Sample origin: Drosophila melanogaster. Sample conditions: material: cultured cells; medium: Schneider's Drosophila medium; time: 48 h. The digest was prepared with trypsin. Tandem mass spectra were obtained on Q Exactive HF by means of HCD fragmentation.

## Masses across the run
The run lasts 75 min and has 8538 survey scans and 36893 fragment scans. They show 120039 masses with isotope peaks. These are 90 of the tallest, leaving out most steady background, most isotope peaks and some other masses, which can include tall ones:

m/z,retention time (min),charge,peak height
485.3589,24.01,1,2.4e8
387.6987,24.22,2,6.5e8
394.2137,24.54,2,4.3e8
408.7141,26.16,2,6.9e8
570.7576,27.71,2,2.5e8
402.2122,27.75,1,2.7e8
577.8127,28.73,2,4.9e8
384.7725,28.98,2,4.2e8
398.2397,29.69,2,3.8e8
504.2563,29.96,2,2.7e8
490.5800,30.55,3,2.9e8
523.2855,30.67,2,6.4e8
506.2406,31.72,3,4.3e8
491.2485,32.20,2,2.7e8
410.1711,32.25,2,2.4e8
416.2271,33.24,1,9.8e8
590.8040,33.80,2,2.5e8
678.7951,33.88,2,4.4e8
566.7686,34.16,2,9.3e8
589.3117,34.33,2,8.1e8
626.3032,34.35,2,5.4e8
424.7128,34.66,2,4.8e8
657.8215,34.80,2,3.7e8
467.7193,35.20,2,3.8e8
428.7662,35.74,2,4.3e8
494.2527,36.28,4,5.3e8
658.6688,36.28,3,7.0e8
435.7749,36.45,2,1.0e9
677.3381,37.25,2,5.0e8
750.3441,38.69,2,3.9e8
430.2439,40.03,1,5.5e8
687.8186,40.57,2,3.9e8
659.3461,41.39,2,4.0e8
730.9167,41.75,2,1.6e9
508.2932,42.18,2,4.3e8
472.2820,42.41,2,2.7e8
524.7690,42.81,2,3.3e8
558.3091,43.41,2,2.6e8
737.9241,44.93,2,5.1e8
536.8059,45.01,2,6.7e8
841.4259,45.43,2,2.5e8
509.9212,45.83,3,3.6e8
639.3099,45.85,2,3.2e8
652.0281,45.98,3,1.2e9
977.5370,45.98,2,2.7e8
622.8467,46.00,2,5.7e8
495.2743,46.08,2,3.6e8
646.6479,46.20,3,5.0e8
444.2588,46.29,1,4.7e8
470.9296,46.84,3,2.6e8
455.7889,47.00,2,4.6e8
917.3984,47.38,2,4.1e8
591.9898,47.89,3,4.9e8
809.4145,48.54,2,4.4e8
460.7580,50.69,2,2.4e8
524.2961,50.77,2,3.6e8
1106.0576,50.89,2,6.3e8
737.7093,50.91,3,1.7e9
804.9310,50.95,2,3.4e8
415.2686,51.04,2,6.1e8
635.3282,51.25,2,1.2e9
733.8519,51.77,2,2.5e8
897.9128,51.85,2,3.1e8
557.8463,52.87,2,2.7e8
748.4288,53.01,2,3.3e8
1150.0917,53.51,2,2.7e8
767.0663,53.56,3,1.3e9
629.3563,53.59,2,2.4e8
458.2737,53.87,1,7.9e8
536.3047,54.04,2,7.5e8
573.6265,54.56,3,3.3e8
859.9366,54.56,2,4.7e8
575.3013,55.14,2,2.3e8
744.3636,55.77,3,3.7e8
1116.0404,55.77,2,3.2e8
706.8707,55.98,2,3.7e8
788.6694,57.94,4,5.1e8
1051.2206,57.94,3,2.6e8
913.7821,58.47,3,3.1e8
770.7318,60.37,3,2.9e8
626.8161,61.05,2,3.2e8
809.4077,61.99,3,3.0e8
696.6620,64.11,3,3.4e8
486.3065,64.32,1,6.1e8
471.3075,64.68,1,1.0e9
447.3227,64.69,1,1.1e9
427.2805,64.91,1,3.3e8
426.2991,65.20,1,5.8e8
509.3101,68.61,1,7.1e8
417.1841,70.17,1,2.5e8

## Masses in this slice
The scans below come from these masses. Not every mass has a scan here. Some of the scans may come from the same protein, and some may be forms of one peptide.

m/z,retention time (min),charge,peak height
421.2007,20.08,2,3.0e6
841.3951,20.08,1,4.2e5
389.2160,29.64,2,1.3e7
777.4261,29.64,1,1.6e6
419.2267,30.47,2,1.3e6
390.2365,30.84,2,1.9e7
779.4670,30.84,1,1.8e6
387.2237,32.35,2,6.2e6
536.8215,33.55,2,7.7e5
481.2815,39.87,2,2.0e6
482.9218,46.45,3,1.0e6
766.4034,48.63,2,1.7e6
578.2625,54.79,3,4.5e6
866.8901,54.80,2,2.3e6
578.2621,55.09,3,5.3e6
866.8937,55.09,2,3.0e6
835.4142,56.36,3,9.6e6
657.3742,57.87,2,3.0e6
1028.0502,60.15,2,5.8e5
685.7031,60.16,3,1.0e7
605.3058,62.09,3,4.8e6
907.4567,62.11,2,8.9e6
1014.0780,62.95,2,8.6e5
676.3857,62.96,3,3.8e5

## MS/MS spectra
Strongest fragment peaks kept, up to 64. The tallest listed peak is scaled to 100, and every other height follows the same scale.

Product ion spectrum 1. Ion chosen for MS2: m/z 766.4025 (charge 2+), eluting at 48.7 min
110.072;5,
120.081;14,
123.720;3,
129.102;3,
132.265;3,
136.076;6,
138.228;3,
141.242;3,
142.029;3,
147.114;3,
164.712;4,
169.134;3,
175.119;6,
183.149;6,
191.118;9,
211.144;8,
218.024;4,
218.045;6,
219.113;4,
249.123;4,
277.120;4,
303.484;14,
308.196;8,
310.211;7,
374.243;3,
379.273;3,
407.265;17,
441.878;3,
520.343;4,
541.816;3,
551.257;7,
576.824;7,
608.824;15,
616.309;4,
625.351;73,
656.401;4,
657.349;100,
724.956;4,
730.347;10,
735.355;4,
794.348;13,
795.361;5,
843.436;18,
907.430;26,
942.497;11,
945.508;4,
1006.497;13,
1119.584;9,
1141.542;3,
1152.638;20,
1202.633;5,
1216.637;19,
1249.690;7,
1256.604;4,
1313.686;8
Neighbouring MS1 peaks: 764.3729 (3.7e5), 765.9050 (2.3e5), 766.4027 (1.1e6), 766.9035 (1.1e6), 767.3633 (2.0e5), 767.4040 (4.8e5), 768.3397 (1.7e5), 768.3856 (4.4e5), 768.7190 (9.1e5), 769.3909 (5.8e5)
Sequence: FAPPLVINETQM[Oxidation]R
Probability: 99%
Protein: Ornithine aminotransferase, mitochondrial (Oat, Q9VW26)
Fragment ions: 120.081 (immonium F) | 175.119 (y1) | 183.149 (int. PL-CO) | 191.118 (a2) | 211.144 (int. PL) | 219.113 (b2) | 308.196 (int. PPL) | 310.211 (int. PLV) | 407.265 (int. PPLV) | 551.257 (y4) | 576.824 (y10-CH4SO^2) | 608.824 (y10^2) | 616.309 (y5-CH4SO) | 625.351 (y11-CH4SO^2) | 657.349 (y11^2) | 730.347 (y6-CH4SO) | 794.348 (y6) | 843.436 (y7-CH4SO) | 907.430 (y7) | 942.497 (y8-CH4SO) | 1006.497 (y8) | 1119.584 (y9) | 1152.638 (y10-CH4SO) | 1216.637 (y10) | 1249.690 (y11-CH4SO) | 1313.686 (y11)

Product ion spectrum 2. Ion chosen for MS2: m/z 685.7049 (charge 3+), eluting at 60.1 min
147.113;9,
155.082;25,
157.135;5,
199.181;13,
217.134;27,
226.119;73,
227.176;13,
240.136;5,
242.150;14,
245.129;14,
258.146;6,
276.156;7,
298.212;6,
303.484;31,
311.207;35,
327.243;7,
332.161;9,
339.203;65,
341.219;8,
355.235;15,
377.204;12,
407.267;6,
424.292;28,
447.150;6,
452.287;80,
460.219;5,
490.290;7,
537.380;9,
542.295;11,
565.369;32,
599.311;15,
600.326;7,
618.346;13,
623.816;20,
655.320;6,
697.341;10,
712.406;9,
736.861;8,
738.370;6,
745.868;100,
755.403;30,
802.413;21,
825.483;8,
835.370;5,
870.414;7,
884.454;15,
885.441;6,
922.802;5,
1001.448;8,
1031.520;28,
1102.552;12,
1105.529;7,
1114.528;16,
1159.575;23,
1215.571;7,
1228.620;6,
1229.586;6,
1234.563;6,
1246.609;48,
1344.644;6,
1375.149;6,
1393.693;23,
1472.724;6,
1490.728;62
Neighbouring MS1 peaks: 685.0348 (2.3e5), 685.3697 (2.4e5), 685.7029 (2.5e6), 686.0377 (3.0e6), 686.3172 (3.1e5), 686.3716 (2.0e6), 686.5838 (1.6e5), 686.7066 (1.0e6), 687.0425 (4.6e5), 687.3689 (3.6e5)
Sequence: PGALLIPFSGAFEHQLTEK
Probability: 99%
Protein: Obg-like ATPase 1 (CG1354, Q8SWU7)
Fragment ions: 147.113 (y1) | 155.082 (b2) | 199.181 (int. LL-CO) | 217.134 (int. PF-CO) | 226.119 (b3) | 227.176 (int. LL) | 242.150 (int. QL) | 245.129 (int. PF) | 258.146 (y2-H2O) | 276.156 (y2) | 298.212 (int. ALL) | 311.207 (a4) | 332.161 (int. PFS) | 339.203 (b4) | 355.235 (int. GALL) | 377.204 (y3) | 424.292 (a5) | 452.287 (b5) | 460.219 (int. PFSGA) | 490.290 (y4) | 537.380 (a6) | 565.369 (b6) | 618.346 (y5) | 697.341 (y12^2) | 736.861 (y13-H2O^2) | 745.868 (y13^2) | 755.403 (y6) | 802.413 (y14^2) | 884.454 (y7) | 1031.520 (y8) | 1102.552 (y9) | 1159.575 (y10) | 1229.586 (y11-NH3) | 1246.609 (y11) | 1472.724 (y13-H2O) | 1490.728 (y13)

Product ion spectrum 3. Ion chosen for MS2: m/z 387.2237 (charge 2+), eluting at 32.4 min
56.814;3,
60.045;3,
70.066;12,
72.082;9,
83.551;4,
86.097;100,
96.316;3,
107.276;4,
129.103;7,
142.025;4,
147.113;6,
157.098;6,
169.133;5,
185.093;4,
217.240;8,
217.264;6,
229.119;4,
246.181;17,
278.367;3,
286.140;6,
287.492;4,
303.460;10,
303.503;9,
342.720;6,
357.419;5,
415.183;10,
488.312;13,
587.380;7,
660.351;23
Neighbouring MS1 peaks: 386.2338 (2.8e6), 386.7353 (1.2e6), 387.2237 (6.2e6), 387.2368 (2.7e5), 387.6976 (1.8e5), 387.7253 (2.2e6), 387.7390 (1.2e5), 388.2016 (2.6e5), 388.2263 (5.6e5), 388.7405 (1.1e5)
Sequence: IGDIEVK
Probability: 60%
Fragment ions: 72.082 (immonium V) | 86.097 (immonium L/I) | 129.103 (y1-H2O) | 147.113 (y1) | 229.119 (int. DI) | 246.181 (y2) | 286.140 (b3) | 415.183 (int. GDIE) | 488.312 (y4) | 660.351 (y6)

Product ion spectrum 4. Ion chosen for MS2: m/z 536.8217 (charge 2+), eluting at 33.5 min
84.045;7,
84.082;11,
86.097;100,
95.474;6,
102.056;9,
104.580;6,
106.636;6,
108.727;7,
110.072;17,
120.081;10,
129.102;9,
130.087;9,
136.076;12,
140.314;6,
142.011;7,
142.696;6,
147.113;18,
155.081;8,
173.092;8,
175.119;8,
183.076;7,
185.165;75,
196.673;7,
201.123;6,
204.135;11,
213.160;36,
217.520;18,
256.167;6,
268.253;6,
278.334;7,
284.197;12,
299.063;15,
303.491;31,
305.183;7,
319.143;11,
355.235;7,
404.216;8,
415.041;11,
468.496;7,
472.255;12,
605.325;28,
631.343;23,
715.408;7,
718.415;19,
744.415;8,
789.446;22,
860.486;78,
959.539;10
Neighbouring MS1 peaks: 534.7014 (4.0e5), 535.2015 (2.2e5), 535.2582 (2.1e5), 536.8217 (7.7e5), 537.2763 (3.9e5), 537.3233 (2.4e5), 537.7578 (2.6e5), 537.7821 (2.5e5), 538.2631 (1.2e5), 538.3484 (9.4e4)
Sequence: IVAALTAQASK
Probability: 99%
Protein: Ornithine aminotransferase, mitochondrial (Oat, Q9VW26)
Fragment ions: 84.045 (immonium Q-NH3) | 84.082 (immonium K-NH3) | 86.097 (immonium L/I) | 129.102 (y1-H2O) | 130.087 (y1-NH3) | 147.113 (y1) | 155.081 (int. TA-H2O) | 173.092 (int. TA) | 185.165 (a2) | 213.160 (b2) | 256.167 (int. AAL) | 284.197 (b3) | 305.183 (y3) | 355.235 (b4) | 605.325 (y6) | 718.415 (y7) | 789.446 (y8) | 860.486 (y9)

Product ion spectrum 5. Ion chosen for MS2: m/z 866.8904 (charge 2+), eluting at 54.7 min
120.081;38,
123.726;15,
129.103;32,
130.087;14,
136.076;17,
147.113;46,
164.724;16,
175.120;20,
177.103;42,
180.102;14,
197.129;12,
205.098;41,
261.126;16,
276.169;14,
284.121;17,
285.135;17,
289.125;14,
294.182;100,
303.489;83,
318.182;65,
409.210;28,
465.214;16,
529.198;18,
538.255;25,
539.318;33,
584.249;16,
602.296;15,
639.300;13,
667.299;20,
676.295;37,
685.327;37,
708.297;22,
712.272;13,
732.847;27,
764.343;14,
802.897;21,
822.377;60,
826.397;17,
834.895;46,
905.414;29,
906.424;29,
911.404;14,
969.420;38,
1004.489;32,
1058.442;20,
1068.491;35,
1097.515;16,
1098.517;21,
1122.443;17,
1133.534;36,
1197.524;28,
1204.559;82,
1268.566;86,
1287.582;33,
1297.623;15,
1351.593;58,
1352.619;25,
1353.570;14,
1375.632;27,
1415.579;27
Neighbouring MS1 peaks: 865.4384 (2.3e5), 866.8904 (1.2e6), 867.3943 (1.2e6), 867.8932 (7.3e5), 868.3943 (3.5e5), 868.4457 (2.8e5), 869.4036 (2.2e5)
Sequence: GFIM[Oxidation]AEVM[Oxidation]HFEDFK
Probability: 99%
Protein: Obg-like ATPase 1 (CG1354, Q8SWU7)
Fragment ions: 120.081 (immonium F) | 129.103 (y1-H2O) | 130.087 (y1-NH3) | 147.113 (y1) | 177.103 (a2) | 205.098 (b2) | 261.126 (int. IM[Oxidation]) | 285.135 (int. HF) | 294.182 (y2) | 318.182 (b3) | 409.210 (y3) | 465.214 (b4) | 538.255 (y4) | 667.299 (y5-H2O) | 685.327 (y5) | 708.297 (y11^2) | 822.377 (y6) | 834.895 (precursor-CH4SO^2) | 905.414 (y7-CH4SO) | 906.424 (y7-CH4SO iso1) | 911.404 (b8) | 969.420 (y7) | 1004.489 (y8-CH4SO) | 1068.491 (y8) | 1133.534 (y9-CH4SO) | 1197.524 (y9) | 1268.566 (y10) | 1415.579 (y11)

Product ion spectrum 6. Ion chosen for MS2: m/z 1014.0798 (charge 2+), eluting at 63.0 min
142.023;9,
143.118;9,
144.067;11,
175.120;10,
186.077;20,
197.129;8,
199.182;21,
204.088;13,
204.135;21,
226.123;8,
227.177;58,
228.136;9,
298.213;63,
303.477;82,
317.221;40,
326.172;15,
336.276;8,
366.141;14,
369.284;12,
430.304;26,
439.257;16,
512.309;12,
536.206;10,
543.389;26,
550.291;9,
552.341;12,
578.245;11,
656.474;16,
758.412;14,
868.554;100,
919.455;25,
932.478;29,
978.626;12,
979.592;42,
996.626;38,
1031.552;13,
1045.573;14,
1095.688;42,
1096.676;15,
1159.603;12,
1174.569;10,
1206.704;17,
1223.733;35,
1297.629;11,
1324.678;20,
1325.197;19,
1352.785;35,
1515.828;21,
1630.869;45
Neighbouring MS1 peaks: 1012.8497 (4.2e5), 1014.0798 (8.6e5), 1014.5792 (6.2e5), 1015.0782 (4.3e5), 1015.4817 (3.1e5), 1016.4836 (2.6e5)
Sequence: LLAVDYEQVQPDILILGK
Probability: 99%
Protein: Ornithine aminotransferase, mitochondrial (Oat, Q9VW26)
Fragment ions: 199.182 (a2) | 204.135 (y2) | 227.177 (b2) | 228.136 (int. QV) | 298.213 (b3) | 317.221 (y3) | 326.172 (int. PDI) | 430.304 (y4) | 439.257 (int. PDIL) | 512.309 (b5) | 543.389 (y5) | 552.341 (int. PDILI) | 656.474 (y6) | 868.554 (y8) | 932.478 (b8) | 979.592 (y9-NH3) | 996.626 (y9) | 1031.552 (b9) | 1095.688 (y10) | 1159.603 (b10) | 1206.704 (y11-NH3) | 1223.733 (y11) | 1352.785 (y12) | 1515.828 (y13) | 1630.869 (y14)

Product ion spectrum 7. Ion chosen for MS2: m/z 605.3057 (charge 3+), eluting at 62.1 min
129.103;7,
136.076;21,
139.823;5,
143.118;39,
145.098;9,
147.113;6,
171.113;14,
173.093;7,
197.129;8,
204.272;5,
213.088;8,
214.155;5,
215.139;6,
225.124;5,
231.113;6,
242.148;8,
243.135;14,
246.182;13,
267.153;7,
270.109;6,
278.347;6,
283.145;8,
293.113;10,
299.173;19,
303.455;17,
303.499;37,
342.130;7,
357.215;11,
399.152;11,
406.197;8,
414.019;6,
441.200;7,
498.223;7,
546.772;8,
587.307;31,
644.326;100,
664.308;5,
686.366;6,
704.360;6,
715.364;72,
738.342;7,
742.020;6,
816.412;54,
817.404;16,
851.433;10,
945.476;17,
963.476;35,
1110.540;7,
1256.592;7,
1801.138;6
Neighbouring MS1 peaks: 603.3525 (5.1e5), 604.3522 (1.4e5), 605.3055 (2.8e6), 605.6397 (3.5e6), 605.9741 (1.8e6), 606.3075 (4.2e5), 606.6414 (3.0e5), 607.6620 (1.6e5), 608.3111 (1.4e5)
Sequence: GLQLEYFFTAGPDEVK
Probability: 99%
Protein: Obg-like ATPase 1 (CG1354, Q8SWU7)
Fragment ions: 129.103 (y1-H2O) | 136.076 (immonium Y) | 143.118 (a2) | 145.098 (int. TA-CO) | 147.113 (y1) | 171.113 (b2) | 173.093 (int. TA) | 213.088 (int. PD) | 214.155 (int. LQ-CO) | 215.139 (int. LE-CO) | 225.124 (int. LE-H2O) | 242.148 (int. LQ) | 243.135 (int. LE) | 246.182 (y2) | 270.109 (int. GPD) | 293.113 (int. EY) | 299.173 (b3) | 342.130 (int. PDE) | 357.215 (y3-H2O) | 399.152 (int. GPDE) | 406.197 (int. LEY) | 441.200 (int. PDEV) | 546.772 (y10-H2O^2) | 587.307 (y5) | 644.326 (y6) | 704.360 (b6) | 715.364 (y7) | 816.412 (y8) | 851.433 (b7) | 945.476 (y9-H2O) | 963.476 (y9) | 1110.540 (y10) | 1256.592 (y11-NH3)

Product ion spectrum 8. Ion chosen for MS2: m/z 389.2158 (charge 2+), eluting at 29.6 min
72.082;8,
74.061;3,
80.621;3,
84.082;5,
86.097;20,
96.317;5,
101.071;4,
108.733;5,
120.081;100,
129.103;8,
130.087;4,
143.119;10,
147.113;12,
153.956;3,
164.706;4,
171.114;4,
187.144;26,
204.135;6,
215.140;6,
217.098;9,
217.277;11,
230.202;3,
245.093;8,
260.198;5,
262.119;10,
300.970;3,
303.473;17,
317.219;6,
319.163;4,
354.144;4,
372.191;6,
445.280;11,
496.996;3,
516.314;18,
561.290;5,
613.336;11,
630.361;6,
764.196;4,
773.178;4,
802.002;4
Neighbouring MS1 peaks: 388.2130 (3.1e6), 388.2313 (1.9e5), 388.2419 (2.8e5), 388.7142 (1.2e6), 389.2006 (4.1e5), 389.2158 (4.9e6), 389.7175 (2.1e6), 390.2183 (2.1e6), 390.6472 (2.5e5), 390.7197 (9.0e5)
Sequence: FNAGAGLK
Probability: 99%
Protein: Obg-like ATPase 1 (CG1354, Q8SWU7)
Fragment ions: 84.082 (immonium K-NH3) | 86.097 (immonium L/I) | 120.081 (immonium F) | 129.103 (y1-H2O) | 130.087 (y1-NH3) | 143.119 (int. GL-CO) | 147.113 (y1) | 171.114 (int. GL) | 245.093 (b2-NH3) | 260.198 (y2) | 262.119 (b2) | 317.219 (y3) | 445.280 (y5) | 516.314 (y6) | 613.336 (y7-NH3) | 630.361 (y7)

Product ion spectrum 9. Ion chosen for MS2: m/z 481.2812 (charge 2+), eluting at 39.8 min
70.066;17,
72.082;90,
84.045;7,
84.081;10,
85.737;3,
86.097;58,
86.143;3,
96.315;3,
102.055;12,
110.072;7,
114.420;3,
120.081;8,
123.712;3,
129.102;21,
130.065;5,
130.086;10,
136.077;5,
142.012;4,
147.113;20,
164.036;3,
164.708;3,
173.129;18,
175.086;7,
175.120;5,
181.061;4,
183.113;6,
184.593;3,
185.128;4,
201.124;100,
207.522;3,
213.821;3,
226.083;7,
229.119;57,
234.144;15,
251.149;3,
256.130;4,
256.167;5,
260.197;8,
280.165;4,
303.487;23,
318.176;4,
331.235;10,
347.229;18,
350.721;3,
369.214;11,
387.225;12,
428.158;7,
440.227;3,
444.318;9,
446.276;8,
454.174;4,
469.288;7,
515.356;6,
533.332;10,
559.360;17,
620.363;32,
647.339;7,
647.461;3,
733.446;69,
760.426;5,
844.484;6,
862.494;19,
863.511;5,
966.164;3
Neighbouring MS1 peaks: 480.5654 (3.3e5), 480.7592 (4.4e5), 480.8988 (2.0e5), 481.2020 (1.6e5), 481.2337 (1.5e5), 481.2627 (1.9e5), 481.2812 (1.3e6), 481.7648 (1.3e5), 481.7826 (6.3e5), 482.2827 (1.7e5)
Sequence: VELSSVISK
Probability: 99%
Protein: Dolichyl-diphosphooligosaccharide--protein glycosyltransferase subunit DAD1 (Dad1, Q9VLM5)
Fragment ions: 72.082 (immonium V) | 84.045 (immonium E-H2O) | 84.081 (immonium K-NH3) | 86.097 (immonium L/I) | 102.055 (immonium E) | 129.102 (y1-H2O) | 130.086 (y1-NH3) | 147.113 (y1) | 201.124 (a2) | 229.119 (b2) | 234.144 (y2) | 347.229 (y3) | 387.225 (int. LSSV) | 533.332 (y5) | 620.363 (y6) | 733.446 (y7) | 844.484 (y8-H2O) | 862.494 (y8)

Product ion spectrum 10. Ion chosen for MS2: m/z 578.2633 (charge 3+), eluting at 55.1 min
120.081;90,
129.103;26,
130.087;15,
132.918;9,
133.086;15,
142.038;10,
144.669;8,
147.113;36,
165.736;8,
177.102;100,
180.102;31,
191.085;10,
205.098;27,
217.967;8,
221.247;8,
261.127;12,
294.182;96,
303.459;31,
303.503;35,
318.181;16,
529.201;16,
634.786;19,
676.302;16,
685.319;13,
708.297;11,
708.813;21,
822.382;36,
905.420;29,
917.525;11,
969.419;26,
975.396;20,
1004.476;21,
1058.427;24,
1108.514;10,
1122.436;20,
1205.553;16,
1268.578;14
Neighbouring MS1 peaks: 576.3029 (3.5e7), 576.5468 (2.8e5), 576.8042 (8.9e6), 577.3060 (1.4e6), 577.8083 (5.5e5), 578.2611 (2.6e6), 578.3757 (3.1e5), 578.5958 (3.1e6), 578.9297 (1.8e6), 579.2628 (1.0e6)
Same neutral mass as scan 5, at another charge and at about the same time. Shared peaks include scan 5's b3, y1, y2, y5, y6, y7, y10 and y11^2.
Sequence: GFIM[Oxidation]AEVM[Oxidation]HFEDFK
Probability: 99%
Protein: Obg-like ATPase 1 (CG1354, Q8SWU7)
Fragment ions: 120.081 (immonium F) | 129.103 (y1-H2O) | 130.087 (y1-NH3) | 147.113 (y1) | 177.102 (a2) | 205.098 (b2) | 261.127 (int. IM[Oxidation]) | 294.182 (y2) | 318.181 (b3) | 529.201 (int. HFED) | 634.786 (y10^2) | 676.302 (y11-CH4SO^2) | 685.319 (y5) | 708.297 (y11^2) | 822.382 (y6) | 905.420 (y7-CH4SO) | 969.419 (y7) | 1268.578 (y10)

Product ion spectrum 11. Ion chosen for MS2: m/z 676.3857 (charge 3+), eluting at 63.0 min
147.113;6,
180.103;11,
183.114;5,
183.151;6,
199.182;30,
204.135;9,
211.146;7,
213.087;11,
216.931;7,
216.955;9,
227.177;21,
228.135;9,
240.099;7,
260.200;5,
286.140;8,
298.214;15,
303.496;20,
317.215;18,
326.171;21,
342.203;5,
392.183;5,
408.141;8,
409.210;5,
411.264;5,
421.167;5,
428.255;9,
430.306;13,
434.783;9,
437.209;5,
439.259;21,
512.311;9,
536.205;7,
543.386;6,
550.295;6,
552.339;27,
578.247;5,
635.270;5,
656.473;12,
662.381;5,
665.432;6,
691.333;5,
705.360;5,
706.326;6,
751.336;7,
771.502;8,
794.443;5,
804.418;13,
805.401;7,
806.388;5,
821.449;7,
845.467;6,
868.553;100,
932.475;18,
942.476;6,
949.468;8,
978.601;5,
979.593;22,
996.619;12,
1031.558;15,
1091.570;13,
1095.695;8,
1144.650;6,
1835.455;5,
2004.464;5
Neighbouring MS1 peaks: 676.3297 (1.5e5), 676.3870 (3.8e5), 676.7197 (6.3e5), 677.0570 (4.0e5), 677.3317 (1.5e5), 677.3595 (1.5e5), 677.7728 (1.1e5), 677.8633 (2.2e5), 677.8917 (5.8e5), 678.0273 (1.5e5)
The same neutral mass as scan 6, at another charge and at about the same time. Recurring here: that scan's y2, y3, y4, y5, y6, y8, y9 and y10.
Sequence: LLAVDYEQVQPDILILGK
Probability: 99%
Protein: Ornithine aminotransferase, mitochondrial (Oat, Q9VW26)
Fragment ions: 147.113 (y1) | 199.182 (a2) | 204.135 (y2) | 213.087 (int. PD) | 227.177 (b2) | 228.135 (int. QV) | 286.140 (int. AVD) | 298.214 (b3) | 317.215 (y3) | 326.171 (int. PDI) | 342.203 (int. DIL) | 408.141 (int. DYE) | 430.306 (y4) | 434.783 (y8^2) | 439.259 (int. PDIL) | 512.311 (b5) | 536.205 (int. DYEQ) | 543.386 (y5) | 552.339 (int. PDILI) | 656.473 (y6) | 771.502 (y7) | 804.418 (b7) | 868.553 (y8) | 932.475 (b8) | 978.601 (y9-H2O) | 979.593 (y9-NH3) | 996.619 (y9) | 1031.558 (b9) | 1095.695 (y10)

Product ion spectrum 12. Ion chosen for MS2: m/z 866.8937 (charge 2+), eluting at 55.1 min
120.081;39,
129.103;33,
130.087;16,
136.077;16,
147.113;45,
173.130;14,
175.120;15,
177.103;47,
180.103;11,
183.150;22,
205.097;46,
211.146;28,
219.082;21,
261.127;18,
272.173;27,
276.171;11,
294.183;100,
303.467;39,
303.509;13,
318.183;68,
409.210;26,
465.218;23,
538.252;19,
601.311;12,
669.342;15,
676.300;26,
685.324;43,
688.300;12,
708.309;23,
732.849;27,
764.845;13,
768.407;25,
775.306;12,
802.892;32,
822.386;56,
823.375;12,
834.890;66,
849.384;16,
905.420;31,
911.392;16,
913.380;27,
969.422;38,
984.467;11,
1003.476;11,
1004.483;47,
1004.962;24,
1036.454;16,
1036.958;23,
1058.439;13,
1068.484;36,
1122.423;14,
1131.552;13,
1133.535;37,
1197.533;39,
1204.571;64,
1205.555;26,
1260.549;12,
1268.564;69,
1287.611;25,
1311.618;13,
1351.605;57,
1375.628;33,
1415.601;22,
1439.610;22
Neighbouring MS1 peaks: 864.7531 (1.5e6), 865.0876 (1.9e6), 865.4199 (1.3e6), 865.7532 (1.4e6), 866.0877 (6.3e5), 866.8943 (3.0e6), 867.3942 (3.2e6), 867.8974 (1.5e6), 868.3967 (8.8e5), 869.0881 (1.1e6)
Same neutral mass as scan 10, in a different charge state and at about the same time. Shared peaks include scan 10's b3, y1, y2, y5, y6, y7, y10 and y11^2.
Sequence: GFIM[Oxidation]AEVM[Oxidation]HFEDFK
Probability: 99%
Protein: Obg-like ATPase 1 (CG1354, Q8SWU7)
Fragment ions: 120.081 (immonium F) | 129.103 (y1-H2O) | 130.087 (y1-NH3) | 147.113 (y1) | 177.103 (a2) | 205.097 (b2) | 219.082 (int. M[Oxidation]A) | 261.127 (int. IM[Oxidation]) | 276.171 (y2-H2O) | 294.183 (y2) | 318.183 (b3) | 409.210 (y3) | 465.218 (b4) | 538.252 (y4) | 685.324 (y5) | 708.309 (y11^2) | 732.849 (y12-CH4SO^2) | 764.845 (y12^2) | 822.386 (y6) | 834.890 (precursor-CH4SO^2) | 905.420 (y7-CH4SO) | 911.392 (b8) | 969.422 (y7) | 984.467 (b9-CH4SO) | 1004.483 (y8-CH4SO) | 1068.484 (y8) | 1133.535 (y9-CH4SO) | 1197.533 (y9) | 1204.571 (y10-CH4SO) | 1268.564 (y10) | 1351.605 (y11-CH4SO) | 1415.601 (y11) | 1439.610 (b12)

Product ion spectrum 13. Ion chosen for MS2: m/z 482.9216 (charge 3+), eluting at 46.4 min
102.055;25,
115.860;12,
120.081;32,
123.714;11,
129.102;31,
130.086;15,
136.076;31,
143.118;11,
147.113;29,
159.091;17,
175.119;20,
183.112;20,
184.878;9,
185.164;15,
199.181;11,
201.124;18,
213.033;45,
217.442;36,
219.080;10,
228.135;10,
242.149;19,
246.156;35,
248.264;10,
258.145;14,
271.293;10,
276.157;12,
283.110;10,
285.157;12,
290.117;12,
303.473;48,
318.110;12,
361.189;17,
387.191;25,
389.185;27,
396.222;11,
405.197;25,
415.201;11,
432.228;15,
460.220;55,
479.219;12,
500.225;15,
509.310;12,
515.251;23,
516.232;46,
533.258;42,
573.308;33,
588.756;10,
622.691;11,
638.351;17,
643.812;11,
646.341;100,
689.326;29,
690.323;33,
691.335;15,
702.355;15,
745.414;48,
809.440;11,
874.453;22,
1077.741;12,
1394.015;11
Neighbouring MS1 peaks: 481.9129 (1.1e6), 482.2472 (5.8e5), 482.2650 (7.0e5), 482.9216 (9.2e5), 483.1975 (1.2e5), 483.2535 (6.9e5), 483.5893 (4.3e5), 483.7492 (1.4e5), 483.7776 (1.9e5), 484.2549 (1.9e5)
Sequence: VAM[Oxidation]AALEVLQEEK
Probability: 99%
Protein: Ornithine aminotransferase, mitochondrial (Oat, Q9VW26)
Fragment ions: 102.055 (immonium E) | 129.102 (y1-H2O) | 130.086 (y1-NH3) | 143.118 (a2) | 147.113 (y1) | 219.080 (int. AM[Oxidation]) | 242.149 (int. LQ) | 258.145 (y2-H2O) | 276.157 (y2) | 290.117 (int. AM[Oxidation]A) | 361.189 (a4) | 387.191 (y3-H2O) | 389.185 (b4) | 396.222 (b5-CH4SO) | 405.197 (y3) | 432.228 (a5) | 460.220 (b5) | 509.310 (b6-CH4SO) | 515.251 (y4-H2O) | 516.232 (y4-NH3) | 533.258 (y4) | 573.308 (b6) | 638.351 (b7-CH4SO) | 646.341 (y5) | 702.355 (b7) | 745.414 (y6) | 874.453 (y7)

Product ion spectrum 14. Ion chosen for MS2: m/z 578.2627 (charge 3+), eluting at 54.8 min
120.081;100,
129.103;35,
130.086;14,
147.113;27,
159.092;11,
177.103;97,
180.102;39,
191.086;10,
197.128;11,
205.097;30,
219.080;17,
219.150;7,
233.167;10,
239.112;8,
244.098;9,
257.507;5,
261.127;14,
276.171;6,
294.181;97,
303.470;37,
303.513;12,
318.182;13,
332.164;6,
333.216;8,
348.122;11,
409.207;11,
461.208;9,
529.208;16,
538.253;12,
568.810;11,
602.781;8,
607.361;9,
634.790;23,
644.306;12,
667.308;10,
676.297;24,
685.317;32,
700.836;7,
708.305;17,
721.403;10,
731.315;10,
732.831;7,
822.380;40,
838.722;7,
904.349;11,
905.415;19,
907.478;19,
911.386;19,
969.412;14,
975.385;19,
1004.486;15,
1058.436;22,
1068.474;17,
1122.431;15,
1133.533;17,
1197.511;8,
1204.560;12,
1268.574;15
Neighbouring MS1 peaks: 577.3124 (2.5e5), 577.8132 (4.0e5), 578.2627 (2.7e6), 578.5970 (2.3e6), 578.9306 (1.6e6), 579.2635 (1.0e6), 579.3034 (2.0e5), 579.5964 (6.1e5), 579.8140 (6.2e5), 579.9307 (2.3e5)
Same neutral mass as scan 5, in a different charge state and at about the same time. The peaks in common include that scan's y4, y5, y6, y7, y8, y9, y10 and y11^2.
Sequence: GFIM[Oxidation]AEVM[Oxidation]HFEDFK
Probability: 99%
Protein: Obg-like ATPase 1 (CG1354, Q8SWU7)
Fragment ions: 120.081 (immonium F) | 129.103 (y1-H2O) | 130.086 (y1-NH3) | 147.113 (y1) | 177.103 (a2) | 191.086 (int. M[Oxidation]A-CO) | 205.097 (b2) | 219.080 (int. M[Oxidation]A) | 261.127 (int. IM[Oxidation]) | 276.171 (y2-H2O) | 294.181 (y2) | 318.182 (b3) | 332.164 (int. IM[Oxidation]A) | 348.122 (int. M[Oxidation]AE) | 409.207 (y3) | 461.208 (int. IM[Oxidation]AE) | 529.208 (int. HFED) | 538.253 (y4) | 634.790 (y10^2) | 667.308 (y5-H2O) | 685.317 (y5) | 708.305 (y11^2) | 822.380 (y6) | 905.415 (y7-CH4SO) | 911.386 (b8) | 969.412 (y7) | 1004.486 (y8-CH4SO) | 1068.474 (y8) | 1133.533 (y9-CH4SO) | 1197.511 (y9) | 1204.560 (y10-CH4SO) | 1268.574 (y10)

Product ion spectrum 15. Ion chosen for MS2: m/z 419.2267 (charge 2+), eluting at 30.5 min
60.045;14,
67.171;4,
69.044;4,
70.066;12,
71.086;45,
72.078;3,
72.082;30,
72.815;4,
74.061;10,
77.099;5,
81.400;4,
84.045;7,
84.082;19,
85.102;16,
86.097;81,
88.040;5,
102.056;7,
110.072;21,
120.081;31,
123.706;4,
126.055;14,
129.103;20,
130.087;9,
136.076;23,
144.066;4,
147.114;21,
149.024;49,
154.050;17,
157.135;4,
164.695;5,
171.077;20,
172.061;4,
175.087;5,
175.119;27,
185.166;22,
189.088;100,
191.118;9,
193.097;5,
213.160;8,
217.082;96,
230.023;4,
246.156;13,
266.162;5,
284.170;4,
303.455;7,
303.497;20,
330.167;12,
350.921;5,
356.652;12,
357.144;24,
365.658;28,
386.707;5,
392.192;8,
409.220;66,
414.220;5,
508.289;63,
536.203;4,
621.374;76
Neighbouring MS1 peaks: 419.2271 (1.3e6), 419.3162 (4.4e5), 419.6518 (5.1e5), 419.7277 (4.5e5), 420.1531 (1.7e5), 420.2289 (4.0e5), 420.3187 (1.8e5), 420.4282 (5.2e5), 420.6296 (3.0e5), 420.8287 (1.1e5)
Sequence: SELVYAR
Probability: 99%
Protein: Ornithine aminotransferase, mitochondrial (Oat, Q9VW26)
Fragment ions: 60.045 (a1) | 72.082 (immonium V) | 84.045 (immonium E-H2O) | 86.097 (immonium L/I) | 102.056 (immonium E) | 136.076 (immonium Y) | 175.119 (y1) | 185.166 (int. LV-CO) | 189.088 (a2) | 213.160 (int. LV) | 217.082 (b2) | 246.156 (y2) | 330.167 (b3) | 392.192 (y3-NH3) | 409.220 (y3) | 508.289 (y4) | 621.374 (y5)

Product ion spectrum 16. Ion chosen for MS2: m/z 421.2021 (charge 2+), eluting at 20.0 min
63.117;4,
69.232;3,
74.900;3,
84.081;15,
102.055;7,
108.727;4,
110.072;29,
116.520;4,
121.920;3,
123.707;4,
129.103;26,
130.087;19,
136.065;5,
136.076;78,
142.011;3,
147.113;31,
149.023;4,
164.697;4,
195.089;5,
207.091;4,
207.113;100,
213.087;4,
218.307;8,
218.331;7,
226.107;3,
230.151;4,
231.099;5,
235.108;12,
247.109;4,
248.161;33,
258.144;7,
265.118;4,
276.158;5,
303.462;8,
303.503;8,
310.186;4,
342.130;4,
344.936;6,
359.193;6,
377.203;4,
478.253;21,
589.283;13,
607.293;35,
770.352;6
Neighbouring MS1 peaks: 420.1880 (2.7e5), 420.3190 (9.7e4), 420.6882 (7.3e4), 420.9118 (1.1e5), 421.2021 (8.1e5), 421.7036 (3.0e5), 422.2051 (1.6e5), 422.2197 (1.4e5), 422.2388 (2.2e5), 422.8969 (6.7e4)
Sequence: AYETETK
Probability: 99%
Protein: Obg-like ATPase 1 (CG1354, Q8SWU7)
Fragment ions: 84.081 (immonium K-NH3) | 102.055 (immonium E) | 129.103 (y1-H2O) | 130.087 (y1-NH3) | 136.076 (immonium Y) | 147.113 (y1) | 207.113 (a2) | 213.087 (int. ET-H2O) | 230.151 (y2-H2O) | 231.099 (int. ET) | 235.108 (b2) | 248.161 (y2) | 359.193 (y3-H2O) | 377.203 (y3) | 478.253 (y4) | 589.283 (y5-H2O) | 607.293 (y5) | 770.352 (y6)

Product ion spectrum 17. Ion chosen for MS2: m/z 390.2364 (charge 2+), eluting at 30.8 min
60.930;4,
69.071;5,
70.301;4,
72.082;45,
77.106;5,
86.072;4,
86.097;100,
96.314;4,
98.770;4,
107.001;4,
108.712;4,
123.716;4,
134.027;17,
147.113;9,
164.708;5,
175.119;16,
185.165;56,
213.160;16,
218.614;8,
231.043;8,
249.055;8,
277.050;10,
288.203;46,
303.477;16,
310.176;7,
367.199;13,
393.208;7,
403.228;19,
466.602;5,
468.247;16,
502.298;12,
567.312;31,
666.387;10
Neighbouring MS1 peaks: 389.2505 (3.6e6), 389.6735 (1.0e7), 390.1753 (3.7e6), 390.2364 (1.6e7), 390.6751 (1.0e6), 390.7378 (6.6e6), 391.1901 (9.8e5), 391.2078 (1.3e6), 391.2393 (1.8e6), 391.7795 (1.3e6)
Sequence: IVVTGYK
Probability: 99%
Protein: Obg-like ATPase 1 (CG1354, Q8SWU7)
Fragment ions: 72.082 (immonium V) | 86.097 (immonium L/I) | 147.113 (y1) | 185.165 (a2) | 213.160 (b2) | 310.176 (y2) | 367.199 (y3) | 468.247 (y4) | 567.312 (y5) | 666.387 (y6)

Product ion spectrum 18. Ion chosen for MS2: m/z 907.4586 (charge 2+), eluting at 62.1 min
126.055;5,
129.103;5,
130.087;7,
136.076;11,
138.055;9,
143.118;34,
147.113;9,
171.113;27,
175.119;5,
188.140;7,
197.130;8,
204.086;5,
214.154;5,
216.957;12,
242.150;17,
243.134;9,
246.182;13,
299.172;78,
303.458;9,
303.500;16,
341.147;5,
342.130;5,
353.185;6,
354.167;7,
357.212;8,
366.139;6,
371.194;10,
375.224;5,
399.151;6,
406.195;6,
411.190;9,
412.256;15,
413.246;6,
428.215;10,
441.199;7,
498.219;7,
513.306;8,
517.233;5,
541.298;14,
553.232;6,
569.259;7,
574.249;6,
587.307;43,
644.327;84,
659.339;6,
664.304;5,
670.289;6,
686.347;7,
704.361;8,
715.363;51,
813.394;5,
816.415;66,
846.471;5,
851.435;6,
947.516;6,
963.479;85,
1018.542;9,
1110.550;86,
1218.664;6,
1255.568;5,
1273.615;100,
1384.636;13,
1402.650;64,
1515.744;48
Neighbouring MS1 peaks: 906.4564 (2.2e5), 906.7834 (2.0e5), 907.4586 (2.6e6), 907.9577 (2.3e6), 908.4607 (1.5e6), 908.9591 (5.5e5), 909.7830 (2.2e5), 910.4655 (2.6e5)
Same neutral mass as scan 7, in a different charge state and at about the same time. Shared peaks include that scan's y1, y2, y5, y6, y7, y8, y9 and y10.
Sequence: GLQLEYFFTAGPDEVK
Probability: 99%
Protein: Obg-like ATPase 1 (CG1354, Q8SWU7)
Fragment ions: 129.103 (y1-H2O) | 130.087 (y1-NH3) | 136.076 (immonium Y) | 143.118 (a2) | 147.113 (y1) | 171.113 (b2) | 214.154 (int. LQ-CO) | 242.150 (int. LQ) | 243.134 (int. LE) | 246.182 (y2) | 299.172 (b3) | 341.147 (int. AGPD) | 342.130 (int. PDE) | 353.185 (int. QLE-H2O) | 357.212 (y3-H2O) | 371.194 (int. QLE) | 375.224 (y3) | 399.151 (int. GPDE) | 406.195 (int. LEY) | 412.256 (b4) | 441.199 (int. PDEV) | 513.306 (a5) | 541.298 (b5) | 587.307 (y5) | 644.327 (y6) | 686.347 (b6-H2O) | 704.361 (b6) | 715.363 (y7) | 813.394 (y14-H2O^2) | 816.415 (y8) | 851.435 (b7) | 963.479 (y9) | 1110.550 (y10) | 1273.615 (y11) | 1384.636 (y12-H2O) | 1402.650 (y12) | 1515.744 (y13)

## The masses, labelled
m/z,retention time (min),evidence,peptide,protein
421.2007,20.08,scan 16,AYETETK,CG1354
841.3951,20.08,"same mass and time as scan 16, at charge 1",AYETETK,CG1354
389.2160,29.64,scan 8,FNAGAGLK,CG1354
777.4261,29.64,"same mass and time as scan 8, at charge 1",FNAGAGLK,CG1354
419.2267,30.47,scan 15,SELVYAR,Oat
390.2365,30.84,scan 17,IVVTGYK,CG1354
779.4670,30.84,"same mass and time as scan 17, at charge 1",IVVTGYK,CG1354
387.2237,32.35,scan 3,IGDIEVK (uncertain),-
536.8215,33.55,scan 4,IVAALTAQASK,Oat
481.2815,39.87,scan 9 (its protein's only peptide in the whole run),VELSSVISK,Dad1 (rests on one peptide)
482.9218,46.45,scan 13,VAM[Oxidation]AALEVLQEEK,Oat
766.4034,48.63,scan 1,FAPPLVINETQM[Oxidation]R,Oat
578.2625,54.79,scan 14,GFIM[Oxidation]AEVM[Oxidation]HFEDFK,CG1354
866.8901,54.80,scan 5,GFIM[Oxidation]AEVM[Oxidation]HFEDFK,CG1354
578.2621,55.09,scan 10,GFIM[Oxidation]AEVM[Oxidation]HFEDFK,CG1354
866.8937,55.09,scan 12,GFIM[Oxidation]AEVM[Oxidation]HFEDFK,CG1354
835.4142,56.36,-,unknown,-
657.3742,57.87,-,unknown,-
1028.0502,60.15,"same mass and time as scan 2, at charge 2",PGALLIPFSGAFEHQLTEK,CG1354
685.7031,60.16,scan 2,PGALLIPFSGAFEHQLTEK,CG1354
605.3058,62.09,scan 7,GLQLEYFFTAGPDEVK,CG1354
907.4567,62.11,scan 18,GLQLEYFFTAGPDEVK,CG1354
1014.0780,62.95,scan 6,LLAVDYEQVQPDILILGK,Oat
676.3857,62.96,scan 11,LLAVDYEQVQPDILILGK,Oat

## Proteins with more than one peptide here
- Scans 1, 4, 6, 11, 13 and 15: 5 peptides of Ornithine aminotransferase, mitochondrial (Oat, Q9VW26). These scans cover residues 34-40, 91-101, 269-286, 326-338 and 406-418 of its 431 residues.
- Scans 2, 5, 7, 8, 10, 12, 14, 16, 17 and 18: 6 peptides of Obg-like ATPase 1 (CG1354, Q8SWU7). These scans cover residues 254-272, 279-285, 293-315, 339-352 and 385-392 of its 397 residues.